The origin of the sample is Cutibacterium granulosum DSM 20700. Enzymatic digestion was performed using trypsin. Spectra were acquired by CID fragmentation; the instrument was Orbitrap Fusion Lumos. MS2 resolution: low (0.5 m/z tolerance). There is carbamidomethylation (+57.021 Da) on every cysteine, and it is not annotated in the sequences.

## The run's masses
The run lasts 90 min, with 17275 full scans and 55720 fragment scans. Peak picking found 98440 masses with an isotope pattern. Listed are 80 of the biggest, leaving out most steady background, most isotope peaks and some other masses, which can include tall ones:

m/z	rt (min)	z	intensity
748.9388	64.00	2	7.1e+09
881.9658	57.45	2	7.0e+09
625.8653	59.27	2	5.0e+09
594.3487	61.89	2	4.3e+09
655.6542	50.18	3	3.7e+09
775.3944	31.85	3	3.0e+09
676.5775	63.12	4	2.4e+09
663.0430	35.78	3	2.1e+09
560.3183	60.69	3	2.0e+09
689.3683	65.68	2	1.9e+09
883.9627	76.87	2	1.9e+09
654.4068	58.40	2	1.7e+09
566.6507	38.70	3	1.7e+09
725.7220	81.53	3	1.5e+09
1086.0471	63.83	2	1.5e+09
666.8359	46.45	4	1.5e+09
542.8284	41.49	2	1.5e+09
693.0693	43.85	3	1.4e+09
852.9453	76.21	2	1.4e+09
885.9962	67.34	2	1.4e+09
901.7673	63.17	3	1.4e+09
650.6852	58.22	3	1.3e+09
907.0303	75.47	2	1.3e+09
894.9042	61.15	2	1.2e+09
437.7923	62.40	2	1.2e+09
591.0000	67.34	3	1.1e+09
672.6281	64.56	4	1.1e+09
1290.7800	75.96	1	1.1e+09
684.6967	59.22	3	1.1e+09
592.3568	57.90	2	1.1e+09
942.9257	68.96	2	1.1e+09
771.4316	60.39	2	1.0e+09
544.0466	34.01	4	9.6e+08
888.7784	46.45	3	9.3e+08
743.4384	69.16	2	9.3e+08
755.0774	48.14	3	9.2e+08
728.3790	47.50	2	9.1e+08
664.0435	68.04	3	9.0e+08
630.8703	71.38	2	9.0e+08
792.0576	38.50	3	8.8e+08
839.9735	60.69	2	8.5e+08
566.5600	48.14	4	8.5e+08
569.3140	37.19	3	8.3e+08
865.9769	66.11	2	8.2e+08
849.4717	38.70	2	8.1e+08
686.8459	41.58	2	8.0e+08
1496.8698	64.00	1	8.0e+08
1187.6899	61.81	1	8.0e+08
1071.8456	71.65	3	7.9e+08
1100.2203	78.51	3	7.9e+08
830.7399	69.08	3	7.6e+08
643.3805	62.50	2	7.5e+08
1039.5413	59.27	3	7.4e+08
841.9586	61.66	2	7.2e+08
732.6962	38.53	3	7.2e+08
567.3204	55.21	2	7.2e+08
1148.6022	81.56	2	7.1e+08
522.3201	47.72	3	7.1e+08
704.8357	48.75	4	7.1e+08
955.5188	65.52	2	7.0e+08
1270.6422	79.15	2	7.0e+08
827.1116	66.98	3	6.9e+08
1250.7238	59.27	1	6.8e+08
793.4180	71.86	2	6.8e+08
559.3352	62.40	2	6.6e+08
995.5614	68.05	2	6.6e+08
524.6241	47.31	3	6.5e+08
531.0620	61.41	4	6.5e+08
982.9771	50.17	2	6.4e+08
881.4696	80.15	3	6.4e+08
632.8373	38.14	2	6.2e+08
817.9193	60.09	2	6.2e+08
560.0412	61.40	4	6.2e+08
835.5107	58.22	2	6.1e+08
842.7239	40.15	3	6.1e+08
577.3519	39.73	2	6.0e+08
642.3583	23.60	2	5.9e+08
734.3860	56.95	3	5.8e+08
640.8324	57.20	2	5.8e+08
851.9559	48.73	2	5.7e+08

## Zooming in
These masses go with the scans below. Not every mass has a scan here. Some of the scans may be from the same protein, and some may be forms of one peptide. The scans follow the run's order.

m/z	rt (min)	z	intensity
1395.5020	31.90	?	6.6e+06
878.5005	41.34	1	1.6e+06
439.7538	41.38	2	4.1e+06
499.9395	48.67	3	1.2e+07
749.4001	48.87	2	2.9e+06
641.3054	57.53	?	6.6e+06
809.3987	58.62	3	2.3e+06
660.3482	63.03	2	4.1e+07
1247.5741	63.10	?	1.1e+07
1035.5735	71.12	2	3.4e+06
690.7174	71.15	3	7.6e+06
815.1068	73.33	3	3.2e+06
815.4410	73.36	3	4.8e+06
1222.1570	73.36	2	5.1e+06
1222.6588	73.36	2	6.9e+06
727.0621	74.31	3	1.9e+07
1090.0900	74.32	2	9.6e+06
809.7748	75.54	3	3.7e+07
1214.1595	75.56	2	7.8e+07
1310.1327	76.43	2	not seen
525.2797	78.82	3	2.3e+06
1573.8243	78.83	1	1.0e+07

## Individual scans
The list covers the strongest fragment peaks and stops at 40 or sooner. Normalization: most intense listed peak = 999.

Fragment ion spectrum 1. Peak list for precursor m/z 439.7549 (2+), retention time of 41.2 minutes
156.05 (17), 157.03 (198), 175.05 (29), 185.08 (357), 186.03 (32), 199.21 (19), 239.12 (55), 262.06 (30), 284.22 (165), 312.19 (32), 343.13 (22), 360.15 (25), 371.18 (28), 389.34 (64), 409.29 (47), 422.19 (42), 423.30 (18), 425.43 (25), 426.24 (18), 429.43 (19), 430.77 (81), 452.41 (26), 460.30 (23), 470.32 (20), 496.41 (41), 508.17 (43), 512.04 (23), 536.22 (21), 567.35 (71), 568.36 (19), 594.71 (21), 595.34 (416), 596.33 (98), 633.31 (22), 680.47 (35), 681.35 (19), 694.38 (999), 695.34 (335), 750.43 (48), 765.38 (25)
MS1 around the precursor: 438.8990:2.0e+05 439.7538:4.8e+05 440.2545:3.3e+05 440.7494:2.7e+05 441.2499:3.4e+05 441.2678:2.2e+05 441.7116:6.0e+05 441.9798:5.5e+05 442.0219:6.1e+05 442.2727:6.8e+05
First choice: ALVSVFDK (confident, 99%)
From: Bifunctional purine biosynthesis protein PurH (purH, U1F9S8)
Ions assigned: y6 694.38; y5 595.34; b2 185.08; y6 iso1 695.34; a2 157.03; b3 284.22; y5 iso1 596.33; prec-H2O 2+ 430.77; y3 409.29; y4 508.17; y2 262.06; b4 371.18; b5-H2O 452.41; b5 470.32

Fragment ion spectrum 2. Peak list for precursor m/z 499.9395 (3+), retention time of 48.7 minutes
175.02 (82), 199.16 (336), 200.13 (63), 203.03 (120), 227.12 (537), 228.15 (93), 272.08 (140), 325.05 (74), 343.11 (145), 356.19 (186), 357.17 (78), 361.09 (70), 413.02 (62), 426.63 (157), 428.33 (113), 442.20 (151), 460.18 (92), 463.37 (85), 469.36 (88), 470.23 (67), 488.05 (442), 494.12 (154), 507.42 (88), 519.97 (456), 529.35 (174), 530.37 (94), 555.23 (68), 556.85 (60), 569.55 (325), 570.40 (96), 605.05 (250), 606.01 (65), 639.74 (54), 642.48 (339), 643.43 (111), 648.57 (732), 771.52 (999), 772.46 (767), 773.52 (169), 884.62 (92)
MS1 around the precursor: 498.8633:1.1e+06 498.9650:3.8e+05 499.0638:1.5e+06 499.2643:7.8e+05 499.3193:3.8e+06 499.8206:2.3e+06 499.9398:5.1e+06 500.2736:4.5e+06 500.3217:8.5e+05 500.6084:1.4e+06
First choice: DSSAVLTVLTHQAR (confident, 99%)
From: Homoserine dehydrogenase (L860_03840, A0A9X5LU09)
Ions assigned: y12 2+ 648.57; y9 2+ 519.97; y10 2+ 569.55; y11 2+ 605.05; y3-H2O 356.19; b5-H2O 442.20; b4-H2O 343.11; b3-H2O 272.08; b2 203.03; b5 460.18; y8 2+ 463.37; y1 or a2 175.02; b4 361.09; b6-H2O 555.23; y7 2+ 413.02

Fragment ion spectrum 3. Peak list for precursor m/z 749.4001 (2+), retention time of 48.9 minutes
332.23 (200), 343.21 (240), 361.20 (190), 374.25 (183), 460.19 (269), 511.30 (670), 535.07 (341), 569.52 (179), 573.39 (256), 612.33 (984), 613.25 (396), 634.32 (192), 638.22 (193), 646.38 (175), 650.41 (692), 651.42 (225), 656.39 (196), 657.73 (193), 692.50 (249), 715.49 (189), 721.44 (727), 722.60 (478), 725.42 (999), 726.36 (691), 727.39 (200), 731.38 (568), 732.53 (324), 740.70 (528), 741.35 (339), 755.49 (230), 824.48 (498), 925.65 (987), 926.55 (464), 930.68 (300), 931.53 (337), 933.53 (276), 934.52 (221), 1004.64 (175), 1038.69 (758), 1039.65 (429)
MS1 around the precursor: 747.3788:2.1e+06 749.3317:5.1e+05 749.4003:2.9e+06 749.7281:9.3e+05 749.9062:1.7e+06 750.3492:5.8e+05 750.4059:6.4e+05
The same neutral mass as scan 2, in a different charge state and at about the same time. Recurring here: that scan's b4, b5 and y10 2+.
First choice: DSSAVLTVLTHQAR (fairly confident, 90%)
From: Homoserine dehydrogenase (L860_03840, A0A9X5LU09)
Ions assigned: y6 725.42; y8 925.65; y5 612.33; y9 1038.69; y4 511.30; prec-H2O 2+ 740.70; y7 824.48; y8 iso1 926.55; y9 iso1 1039.65; y5 iso1 613.25; b5 460.19; b6 573.39; b4-H2O 343.21; b8-H2O 755.49; b7-H2O 656.39; b4 361.20; y3 374.25; y10 2+ 569.52; a7 646.38

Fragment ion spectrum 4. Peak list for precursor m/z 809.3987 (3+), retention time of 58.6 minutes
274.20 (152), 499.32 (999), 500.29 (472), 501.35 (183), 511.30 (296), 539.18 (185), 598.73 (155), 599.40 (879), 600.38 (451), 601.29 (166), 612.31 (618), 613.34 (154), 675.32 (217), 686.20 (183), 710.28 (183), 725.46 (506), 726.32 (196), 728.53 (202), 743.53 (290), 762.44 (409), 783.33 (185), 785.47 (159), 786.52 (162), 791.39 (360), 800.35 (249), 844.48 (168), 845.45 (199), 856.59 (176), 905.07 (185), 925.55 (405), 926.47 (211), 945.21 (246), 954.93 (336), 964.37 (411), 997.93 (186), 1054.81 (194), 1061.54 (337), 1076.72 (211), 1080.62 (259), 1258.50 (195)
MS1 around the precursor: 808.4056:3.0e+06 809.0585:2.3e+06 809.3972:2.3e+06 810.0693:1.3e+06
Against scan 3, this peptide measures about 928.39 Da heavier. The peaks in common include that scan's y4, y5, y6 and y8.
First choice: (pyro)-QSADDETAKDSSAVLTVLTHQAR (tentative, 60%); or anything else (tentative, 40%)
From: Homoserine dehydrogenase (L860_03840, A0A9X5LU09), if the peptide is right
Ions assigned: y5 612.31; y6 725.46; y18 2+ 964.37; y8 925.55; y4 511.30; y21 3+ 743.53; y8 iso1 926.47; y6 iso1 726.32; b8-H2O 783.33; y5 iso1 613.34

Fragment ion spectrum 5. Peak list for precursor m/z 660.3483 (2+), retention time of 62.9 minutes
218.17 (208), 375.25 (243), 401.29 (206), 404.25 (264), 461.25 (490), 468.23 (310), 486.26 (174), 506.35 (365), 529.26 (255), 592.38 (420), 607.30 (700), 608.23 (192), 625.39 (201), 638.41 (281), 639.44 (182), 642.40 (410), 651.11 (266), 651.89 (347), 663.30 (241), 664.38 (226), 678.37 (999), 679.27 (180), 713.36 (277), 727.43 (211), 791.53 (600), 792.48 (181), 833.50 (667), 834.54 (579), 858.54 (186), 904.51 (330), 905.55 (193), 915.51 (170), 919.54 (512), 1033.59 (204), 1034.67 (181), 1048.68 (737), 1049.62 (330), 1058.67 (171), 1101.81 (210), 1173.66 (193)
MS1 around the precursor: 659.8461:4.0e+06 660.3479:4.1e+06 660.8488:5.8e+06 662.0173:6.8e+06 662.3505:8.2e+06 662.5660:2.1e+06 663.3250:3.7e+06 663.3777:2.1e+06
First choice: TGIEQLATMLDK (confident, 99%)
From: Bifunctional purine biosynthesis protein PurH (purH, U1F9S8)
Ions assigned: y6 678.37; y9 1048.68; y5 607.30; y7 791.53; y8 919.54; b6 642.40; y4 506.35; y9 iso1 1049.62; b7 713.36; b5 529.26; y3 375.25; b4 401.29; b6-NH3 625.39; b11 1173.66; y5 iso1 608.23; y7 iso1 792.48; y6 iso1 679.27; b10 1058.67

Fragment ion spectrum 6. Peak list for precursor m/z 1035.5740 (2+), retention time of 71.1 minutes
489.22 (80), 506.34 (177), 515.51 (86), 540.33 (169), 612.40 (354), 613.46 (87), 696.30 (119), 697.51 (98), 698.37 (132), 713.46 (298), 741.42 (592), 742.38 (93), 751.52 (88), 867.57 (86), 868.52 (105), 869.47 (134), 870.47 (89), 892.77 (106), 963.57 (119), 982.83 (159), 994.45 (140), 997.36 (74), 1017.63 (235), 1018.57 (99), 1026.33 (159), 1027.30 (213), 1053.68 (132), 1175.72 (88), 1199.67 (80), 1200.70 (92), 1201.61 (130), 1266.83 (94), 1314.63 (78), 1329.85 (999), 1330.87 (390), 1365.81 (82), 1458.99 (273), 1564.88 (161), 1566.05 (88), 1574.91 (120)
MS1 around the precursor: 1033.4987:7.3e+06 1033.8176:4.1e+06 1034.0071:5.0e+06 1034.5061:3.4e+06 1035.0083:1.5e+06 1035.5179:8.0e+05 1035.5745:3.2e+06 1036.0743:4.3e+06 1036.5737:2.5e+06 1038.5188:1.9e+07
First choice: IQVRDEPGVLASVAEIFAR (fairly confident, 90%)
From: Homoserine dehydrogenase (L860_03840, A0A9X5LU09)
Ions assigned: y13 1329.85; b6 741.42; y13 iso1 1330.87; b5 612.40; a6 713.46; y14 1458.99; y4 506.34; b15 1564.88; b9 994.45; y9 963.57; b6 iso1 742.38; y11 1175.72; b15 iso1 1566.05; b5 iso1 613.46; a8 867.57

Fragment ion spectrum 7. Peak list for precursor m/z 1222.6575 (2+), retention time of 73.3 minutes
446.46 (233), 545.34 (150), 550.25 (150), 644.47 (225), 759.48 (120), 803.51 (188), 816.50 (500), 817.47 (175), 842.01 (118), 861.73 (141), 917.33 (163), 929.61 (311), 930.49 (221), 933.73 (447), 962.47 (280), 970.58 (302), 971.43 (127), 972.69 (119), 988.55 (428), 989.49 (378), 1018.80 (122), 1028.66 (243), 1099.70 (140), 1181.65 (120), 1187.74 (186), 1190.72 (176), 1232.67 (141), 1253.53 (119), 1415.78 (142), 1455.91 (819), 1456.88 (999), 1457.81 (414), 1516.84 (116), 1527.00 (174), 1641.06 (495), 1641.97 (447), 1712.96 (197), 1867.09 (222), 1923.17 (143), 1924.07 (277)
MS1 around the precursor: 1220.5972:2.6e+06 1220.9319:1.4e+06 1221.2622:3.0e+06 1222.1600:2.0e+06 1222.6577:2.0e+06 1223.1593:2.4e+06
First choice: LM(ox)FLGPGAGGAPTASAVLGDVVTVAR selected as M+1 (confident, 99%)
From: Homoserine dehydrogenase (L860_03840, A0A9X5LU09)
Ions assigned: y15 1455.91; y8 816.50; y18 1641.06; y18 iso1 1641.97; y21 2+ 933.73; b11 988.55; y9 929.61; b11-H2O 970.58; y22 2+ 962.47; y10 1028.66; y4 446.46; y6 644.47; y9 iso1 930.49; b8 803.51; y8 iso1 817.47; y16 1527.00; b10 917.33; y5 545.34; y22 1923.17; b16 1415.78; y11 1099.70; b11-H2O iso1 971.43; y23 2+ 1018.80; y7 759.48

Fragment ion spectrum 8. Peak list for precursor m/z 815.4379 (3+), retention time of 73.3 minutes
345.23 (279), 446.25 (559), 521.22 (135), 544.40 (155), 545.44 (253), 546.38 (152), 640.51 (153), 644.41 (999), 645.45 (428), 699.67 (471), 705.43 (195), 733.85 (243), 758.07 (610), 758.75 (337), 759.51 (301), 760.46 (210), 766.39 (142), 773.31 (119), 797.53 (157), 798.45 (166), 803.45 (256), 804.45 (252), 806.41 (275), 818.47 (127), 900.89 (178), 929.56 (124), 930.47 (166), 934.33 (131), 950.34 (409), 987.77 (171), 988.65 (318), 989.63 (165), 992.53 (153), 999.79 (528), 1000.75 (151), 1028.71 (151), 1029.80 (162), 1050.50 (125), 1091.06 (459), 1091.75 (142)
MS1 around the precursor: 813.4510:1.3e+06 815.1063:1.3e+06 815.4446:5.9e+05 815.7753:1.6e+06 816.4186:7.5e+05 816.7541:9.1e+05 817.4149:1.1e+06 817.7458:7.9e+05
First choice: LM(ox)FLGPGAGGAPTASAVLGDVVTVAR selected as M+1 (fairly confident, 90%)
From: Homoserine dehydrogenase (L860_03840, A0A9X5LU09)
Ions assigned: y6 644.41; b17 2+ 758.07; y4 446.25; b22 2+ 999.79; b16-H2O 2+ 699.67; y6 iso1 645.45; b21 2+ 950.34; b11 988.65; y7 759.51; y3 345.23; b8 803.45; y5 545.44; y8-H2O 798.45; b11 iso1 989.63; y10 1028.71; b4 521.22; y9 929.56

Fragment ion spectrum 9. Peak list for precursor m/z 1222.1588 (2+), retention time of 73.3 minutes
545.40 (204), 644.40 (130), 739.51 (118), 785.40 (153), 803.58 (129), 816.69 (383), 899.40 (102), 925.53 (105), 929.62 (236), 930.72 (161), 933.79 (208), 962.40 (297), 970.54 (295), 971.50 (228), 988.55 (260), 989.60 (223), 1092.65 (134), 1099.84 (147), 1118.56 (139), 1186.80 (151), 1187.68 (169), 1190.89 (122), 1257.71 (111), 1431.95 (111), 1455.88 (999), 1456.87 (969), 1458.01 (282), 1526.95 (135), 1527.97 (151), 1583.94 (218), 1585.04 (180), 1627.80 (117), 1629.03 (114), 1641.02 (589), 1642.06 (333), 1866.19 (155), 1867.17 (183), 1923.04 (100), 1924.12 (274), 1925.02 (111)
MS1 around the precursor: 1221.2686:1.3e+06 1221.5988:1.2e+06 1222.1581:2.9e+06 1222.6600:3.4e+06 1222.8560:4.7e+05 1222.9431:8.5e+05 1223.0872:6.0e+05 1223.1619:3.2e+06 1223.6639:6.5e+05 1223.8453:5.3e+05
First choice: LM(ox)FLGPGAGGAPTASAVLGDVVTVAR (confident, 99%)
From: Homoserine dehydrogenase (L860_03840, A0A9X5LU09)
Ions assigned: y15 1455.88; y15 iso1 1456.87; y18 1641.02; y8 816.69; y18 iso1 1642.06; y22 2+ 962.40; b11-H2O 970.54; b11 988.55; y9 929.62; b11-H2O iso1 971.50; y17 1583.94; y21 2+ 933.79; y5 545.40; y21 iso1 1867.17; y17 iso1 1585.04; y9 iso1 930.72; y21 1866.19; b8-H2O 785.40; y12 1186.80; y16 iso1 1527.97; y11 1099.84; y16 1526.95; y6 644.40; b8 803.58; b14 1257.71; b10-H2O 899.40; y22 1923.04

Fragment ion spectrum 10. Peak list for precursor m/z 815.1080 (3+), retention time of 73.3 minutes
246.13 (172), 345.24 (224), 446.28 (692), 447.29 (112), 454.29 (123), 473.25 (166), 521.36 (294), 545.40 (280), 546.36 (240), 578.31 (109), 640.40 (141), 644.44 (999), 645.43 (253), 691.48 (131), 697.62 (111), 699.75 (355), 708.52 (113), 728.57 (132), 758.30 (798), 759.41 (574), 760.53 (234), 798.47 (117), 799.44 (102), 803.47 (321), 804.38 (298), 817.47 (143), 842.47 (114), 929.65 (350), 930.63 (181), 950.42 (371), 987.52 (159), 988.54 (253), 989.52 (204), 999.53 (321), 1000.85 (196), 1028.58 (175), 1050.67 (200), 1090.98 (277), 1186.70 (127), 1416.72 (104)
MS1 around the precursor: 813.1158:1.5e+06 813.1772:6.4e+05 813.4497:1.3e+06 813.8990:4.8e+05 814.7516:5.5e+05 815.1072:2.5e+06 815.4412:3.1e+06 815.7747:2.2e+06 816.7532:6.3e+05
The same neutral mass as scan 9, in a different charge state and at about the same time. Recurring here: that scan's b8, b11, y5, y6, y9 and y12.
First choice: LM(ox)FLGPGAGGAPTASAVLGDVVTVAR (confident, 99%)
From: Homoserine dehydrogenase (L860_03840, A0A9X5LU09)
Ions assigned: y6 644.44; b17 2+ 758.30; y4 446.28; b21 2+ 950.42; y9 929.65; b8 803.47; b22 2+ 999.53; b4 521.36; y5 545.40; y6 iso1 645.43; b11 988.54; y3 345.24; b11 iso1 989.52; y9 iso1 930.63; y10 1028.58; y2 246.13; y15 2+ 728.57; y12 1186.70; y8-H2O 798.47; b9-H2O 842.47; b16 2+ 708.52; y4 iso1 447.29; b5 578.31

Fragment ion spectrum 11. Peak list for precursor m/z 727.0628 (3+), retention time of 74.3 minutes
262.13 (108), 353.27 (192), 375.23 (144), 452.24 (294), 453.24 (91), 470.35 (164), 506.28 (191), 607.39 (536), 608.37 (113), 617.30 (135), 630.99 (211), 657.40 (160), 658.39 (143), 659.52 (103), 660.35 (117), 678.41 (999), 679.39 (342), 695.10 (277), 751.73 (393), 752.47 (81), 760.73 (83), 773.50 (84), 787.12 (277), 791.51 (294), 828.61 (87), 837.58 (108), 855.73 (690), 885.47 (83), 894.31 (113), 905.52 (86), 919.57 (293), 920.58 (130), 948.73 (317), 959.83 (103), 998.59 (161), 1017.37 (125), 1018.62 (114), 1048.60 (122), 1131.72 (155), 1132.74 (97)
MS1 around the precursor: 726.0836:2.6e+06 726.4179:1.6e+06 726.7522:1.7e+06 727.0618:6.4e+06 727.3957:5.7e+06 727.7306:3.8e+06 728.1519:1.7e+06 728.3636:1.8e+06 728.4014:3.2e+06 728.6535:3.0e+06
Relative to scan 5, the neutral mass is about 859.48 Da heavier. The peaks in common include that scan's y3, y4, y5, y6, y7, y8 and y9.
First choice: ALVSVFDKTGIEQLATMLDK (confident, 99%)
From: Bifunctional purine biosynthesis protein PurH (purH, U1F9S8)
Ions assigned: y6 678.41; y15 2+ 855.73; y5 607.39; b14 2+ 751.73; y6 iso1 679.39; y17 2+ 948.73; y7 791.51; y8 919.57; b15 2+ 787.12; b13 2+ 695.10; b12 2+ 630.99; b4-H2O 353.27; y4 506.28; b5 470.35; b11 1131.72; y3 375.23; b6 617.30; y8 iso1 920.58; b19 2+ 1017.37; y9 1048.60; y6-H2O or y12 2+ 660.35; b10 1018.62; y5 iso1 608.37; y2 262.13; b16 2+ 837.58; b18 2+ 959.83; b11 iso1 1132.74; b16-H2O 2+ 828.61

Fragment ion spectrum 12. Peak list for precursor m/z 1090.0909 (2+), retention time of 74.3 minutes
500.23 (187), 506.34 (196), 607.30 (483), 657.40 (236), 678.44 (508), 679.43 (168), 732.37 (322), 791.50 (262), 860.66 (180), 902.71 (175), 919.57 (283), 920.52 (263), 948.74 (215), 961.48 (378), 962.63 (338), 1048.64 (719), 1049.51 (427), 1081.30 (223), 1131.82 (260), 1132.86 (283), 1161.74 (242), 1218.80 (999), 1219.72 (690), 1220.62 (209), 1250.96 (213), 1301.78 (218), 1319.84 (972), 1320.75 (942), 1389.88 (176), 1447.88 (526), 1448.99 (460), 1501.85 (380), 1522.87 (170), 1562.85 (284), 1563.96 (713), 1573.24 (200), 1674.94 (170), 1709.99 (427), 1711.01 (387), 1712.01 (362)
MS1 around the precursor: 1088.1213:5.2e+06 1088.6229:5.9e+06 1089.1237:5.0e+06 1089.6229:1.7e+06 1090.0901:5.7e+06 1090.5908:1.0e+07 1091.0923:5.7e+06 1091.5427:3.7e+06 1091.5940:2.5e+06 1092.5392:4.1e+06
Same neutral mass as scan 11, at another charge and at about the same time. Shared peaks include scan 11's b11, y4, y5, y6, y7, y8, y9 and y17 2+.
First choice: ALVSVFDKTGIEQLATMLDK (confident, 99%)
From: Bifunctional purine biosynthesis protein PurH (purH, U1F9S8)
Ions assigned: y11 1218.80; y12 1319.84; y12 iso1 1320.75; y9 1048.64; y11 iso1 1219.72; y13 1447.88; y6 678.44; y5 607.30; y13 iso1 1448.99; y15 1709.99; y9 iso1 1049.51; y15 iso1 1711.01; b14 1501.85; b9 961.48; b7 732.37; y14 1562.85; y8 919.57; y7 791.50; b11 1131.82; y10 1161.74; prec-H2O 2+ 1081.30; y12-H2O 1301.78; y17 2+ 948.74; y4 506.34; b8 860.66; y6 iso1 679.43

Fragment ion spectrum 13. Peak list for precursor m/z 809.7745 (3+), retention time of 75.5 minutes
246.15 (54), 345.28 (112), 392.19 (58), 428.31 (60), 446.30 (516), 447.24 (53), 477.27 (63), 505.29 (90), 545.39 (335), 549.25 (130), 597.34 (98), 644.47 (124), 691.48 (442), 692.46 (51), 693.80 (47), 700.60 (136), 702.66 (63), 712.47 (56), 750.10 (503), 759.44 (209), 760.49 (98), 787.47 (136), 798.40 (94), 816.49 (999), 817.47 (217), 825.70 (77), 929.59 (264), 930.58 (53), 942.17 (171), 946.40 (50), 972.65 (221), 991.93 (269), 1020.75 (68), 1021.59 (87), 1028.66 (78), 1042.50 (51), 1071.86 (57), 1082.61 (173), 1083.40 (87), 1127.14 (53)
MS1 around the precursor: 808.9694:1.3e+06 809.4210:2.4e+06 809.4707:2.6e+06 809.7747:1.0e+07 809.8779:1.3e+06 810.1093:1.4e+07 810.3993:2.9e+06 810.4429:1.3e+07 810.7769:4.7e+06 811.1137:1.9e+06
Compared with scan 10, this peptide measures about 16.00 Da lighter. Shared peaks include that scan's y2, y3, y4, y5, y6, y9 and y10. Moved by the same mass, divided by the ion's charge: scan 10's b4 to 505.29, b8 to 787.47, b11 to 972.65, b16 2+ to 700.60, b17 2+ to 750.10.
First choice: LMFLGPGAGGAPTASAVLGDVVTVAR (confident, 99%)
From: Homoserine dehydrogenase (L860_03840, A0A9X5LU09)
Ions assigned: y8 816.49; y4 446.30; b17 2+ 750.10; b16-H2O 2+ 691.48; y5 545.39; b22 2+ 991.93; y9 929.59; b11 972.65; y8 iso1 817.47; y7 759.44; b24-H2O 2+ or y11-NH3 1082.61; b21 2+ 942.17; b16 2+ 700.60; b8 787.47; y6 644.47; y3 345.28; y7 iso1 760.49; y8-H2O 798.40; b4 505.29; y10 1028.66; a4 477.27; y4-H2O 428.31; b3 392.19; y2 246.15; b25 2+ 1127.14; y9 iso1 930.58; y4 iso1 447.24

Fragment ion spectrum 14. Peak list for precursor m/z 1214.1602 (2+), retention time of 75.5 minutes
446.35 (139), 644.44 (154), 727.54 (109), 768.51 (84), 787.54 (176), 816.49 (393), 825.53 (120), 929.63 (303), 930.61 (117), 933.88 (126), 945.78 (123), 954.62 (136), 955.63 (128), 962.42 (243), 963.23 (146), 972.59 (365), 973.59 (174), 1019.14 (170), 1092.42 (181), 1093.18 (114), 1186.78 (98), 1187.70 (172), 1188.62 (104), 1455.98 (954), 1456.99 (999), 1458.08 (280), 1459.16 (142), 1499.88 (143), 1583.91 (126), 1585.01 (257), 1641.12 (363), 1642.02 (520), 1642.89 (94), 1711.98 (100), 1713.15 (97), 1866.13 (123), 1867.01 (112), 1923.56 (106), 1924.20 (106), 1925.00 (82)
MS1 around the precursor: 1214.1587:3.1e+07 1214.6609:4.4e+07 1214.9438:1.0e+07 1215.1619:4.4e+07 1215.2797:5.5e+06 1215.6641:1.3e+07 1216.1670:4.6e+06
The same neutral mass as scan 13, in a different charge state and at about the same time. Recurring here: scan 13's b8, b11, y4, y6, y8 and y9.
First choice: LMFLGPGAGGAPTASAVLGDVVTVAR (fairly confident, 90%)
From: Homoserine dehydrogenase (L860_03840, A0A9X5LU09)
Ions assigned: y15 iso1 1456.99; y15 1455.98; y8 816.49; b11 972.59; y18 1641.12; y9 929.63; y22 2+ 962.42; y24 2+ 1092.42; b8 787.54; b11 iso1 973.59; y6 644.44; y4 446.35; b11-H2O 954.62; y21 2+ 933.88; y17 1583.91; y21 1866.13; y9 iso1 930.61; y21 iso1 1867.01; y19 1711.98; y12 1186.78; y19 iso1 1713.15

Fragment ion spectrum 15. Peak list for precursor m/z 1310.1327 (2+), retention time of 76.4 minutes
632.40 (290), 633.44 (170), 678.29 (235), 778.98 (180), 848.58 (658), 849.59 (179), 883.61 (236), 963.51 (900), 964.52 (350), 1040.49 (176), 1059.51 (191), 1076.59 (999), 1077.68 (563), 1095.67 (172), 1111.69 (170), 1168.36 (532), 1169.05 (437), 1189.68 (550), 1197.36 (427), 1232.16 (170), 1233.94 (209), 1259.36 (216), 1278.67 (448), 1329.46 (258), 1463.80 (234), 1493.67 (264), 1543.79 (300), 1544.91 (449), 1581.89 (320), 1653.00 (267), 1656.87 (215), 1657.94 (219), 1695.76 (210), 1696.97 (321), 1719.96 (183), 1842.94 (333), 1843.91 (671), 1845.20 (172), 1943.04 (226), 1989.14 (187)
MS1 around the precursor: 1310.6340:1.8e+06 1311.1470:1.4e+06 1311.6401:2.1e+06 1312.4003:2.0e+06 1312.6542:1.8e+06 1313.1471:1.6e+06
First choice: GVAGPPQAVFDEFDILDTDDIQTR (fairly confident, 90%)
From: Homoserine dehydrogenase (L860_03840, A0A9X5LU09)
Ions assigned: y9 1076.59; y8 963.51; y7 or y14 2+ 848.58; y9 iso1 1077.68; y10 1189.68; y20 2+ 1168.36; y8 iso1 964.52; y15 1842.94; b15 1543.79; y5 632.40; b8 678.29; b16 iso1 1657.94; b16 1656.87; y14 1695.76; y9-NH3 1059.51; y22 2+ 1232.16

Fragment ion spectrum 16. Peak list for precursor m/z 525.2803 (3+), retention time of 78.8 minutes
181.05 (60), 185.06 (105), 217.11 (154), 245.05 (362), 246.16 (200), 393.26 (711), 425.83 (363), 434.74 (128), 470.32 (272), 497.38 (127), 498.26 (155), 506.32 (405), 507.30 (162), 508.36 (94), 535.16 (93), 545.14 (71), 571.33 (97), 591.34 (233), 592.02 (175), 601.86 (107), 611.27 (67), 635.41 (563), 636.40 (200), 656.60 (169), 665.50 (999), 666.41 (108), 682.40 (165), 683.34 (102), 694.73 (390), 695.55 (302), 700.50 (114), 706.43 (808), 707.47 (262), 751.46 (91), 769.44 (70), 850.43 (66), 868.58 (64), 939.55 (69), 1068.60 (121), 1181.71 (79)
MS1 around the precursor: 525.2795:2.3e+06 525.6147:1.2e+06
Compared with scan 6, the neutral mass is about 496.31 Da lighter. Shared peaks include that scan's y4. Shifted by that mass: scan 6's b6 to 245.05 (b2 here), b9 to 498.26 (b5 here), b15 to 1068.60 (b11 here).
First choice: DEPGVLASVAEIFAR (confident, 99%)
From: Homoserine dehydrogenase (L860_03840, A0A9X5LU09)
Ions assigned: y13 2+ 665.50; y6 706.43; y3 393.26; y5 635.41; y4 506.32; b9-H2O 2+ 425.83; b2 245.05; b10 2+ 470.32; y6 iso1 707.47; b12 2+ 591.34; y5 iso1 636.40; y2 246.16; y13-H2O 2+ or b13-NH3 2+ 656.60; b7 682.40; y4 iso1 507.30; b5 498.26; a2 217.11; b9 2+ 434.74; b11 1068.60; b14 2+ 700.50; b11 2+ 535.16; b8-H2O 751.46; b12 1181.71; b8 769.44; b10 939.55; b6 611.27; b9-H2O 850.43; b9 868.58

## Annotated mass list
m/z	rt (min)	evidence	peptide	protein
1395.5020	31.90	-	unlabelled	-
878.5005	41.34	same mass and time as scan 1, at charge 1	ALVSVFDK	purH
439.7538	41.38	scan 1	ALVSVFDK	purH
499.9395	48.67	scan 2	DSSAVLTVLTHQAR	Homoserine dehydrogenase (A0A9X5LU09)
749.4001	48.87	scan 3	DSSAVLTVLTHQAR	Homoserine dehydrogenase (A0A9X5LU09)
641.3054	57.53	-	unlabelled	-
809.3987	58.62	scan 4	(pyro)-QSADDETAKDSSAVLTVLTHQAR (uncertain)	Homoserine dehydrogenase (A0A9X5LU09), if the peptide is right
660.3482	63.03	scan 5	TGIEQLATMLDK	purH
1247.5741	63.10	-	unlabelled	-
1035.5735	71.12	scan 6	IQVRDEPGVLASVAEIFAR	Homoserine dehydrogenase (A0A9X5LU09)
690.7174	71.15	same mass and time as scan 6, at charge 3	IQVRDEPGVLASVAEIFAR	Homoserine dehydrogenase (A0A9X5LU09)
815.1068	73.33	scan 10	LM(ox)FLGPGAGGAPTASAVLGDVVTVAR	Homoserine dehydrogenase (A0A9X5LU09)
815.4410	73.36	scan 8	LM(ox)FLGPGAGGAPTASAVLGDVVTVAR selected as M+1	Homoserine dehydrogenase (A0A9X5LU09)
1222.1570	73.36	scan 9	LM(ox)FLGPGAGGAPTASAVLGDVVTVAR	Homoserine dehydrogenase (A0A9X5LU09)
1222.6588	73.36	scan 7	LM(ox)FLGPGAGGAPTASAVLGDVVTVAR selected as M+1	Homoserine dehydrogenase (A0A9X5LU09)
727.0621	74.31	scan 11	ALVSVFDKTGIEQLATMLDK	purH
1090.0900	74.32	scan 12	ALVSVFDKTGIEQLATMLDK	purH
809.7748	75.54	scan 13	LMFLGPGAGGAPTASAVLGDVVTVAR	Homoserine dehydrogenase (A0A9X5LU09)
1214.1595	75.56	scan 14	LMFLGPGAGGAPTASAVLGDVVTVAR	Homoserine dehydrogenase (A0A9X5LU09)
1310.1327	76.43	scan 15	GVAGPPQAVFDEFDILDTDDIQTR	Homoserine dehydrogenase (A0A9X5LU09)
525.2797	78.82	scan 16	DEPGVLASVAEIFAR	Homoserine dehydrogenase (A0A9X5LU09)
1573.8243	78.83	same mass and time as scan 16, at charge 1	DEPGVLASVAEIFAR	Homoserine dehydrogenase (A0A9X5LU09)

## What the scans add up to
- Scans 1, 5, 11 and 12: 3 peptides of Bifunctional purine biosynthesis protein PurH (purH, U1F9S8). These scans cover residues 9-28 of its 515 residues.
- Scans 2, 3, 6, 7, 8, 9, 10, 13, 14, 15 and 16: 5 peptides of Homoserine dehydrogenase (L860_03840, A0A9X5LU09). These scans cover residues 307-332, 337-360, 365-383 and 402-415 of its 445 residues. Scan 4 may belong here too.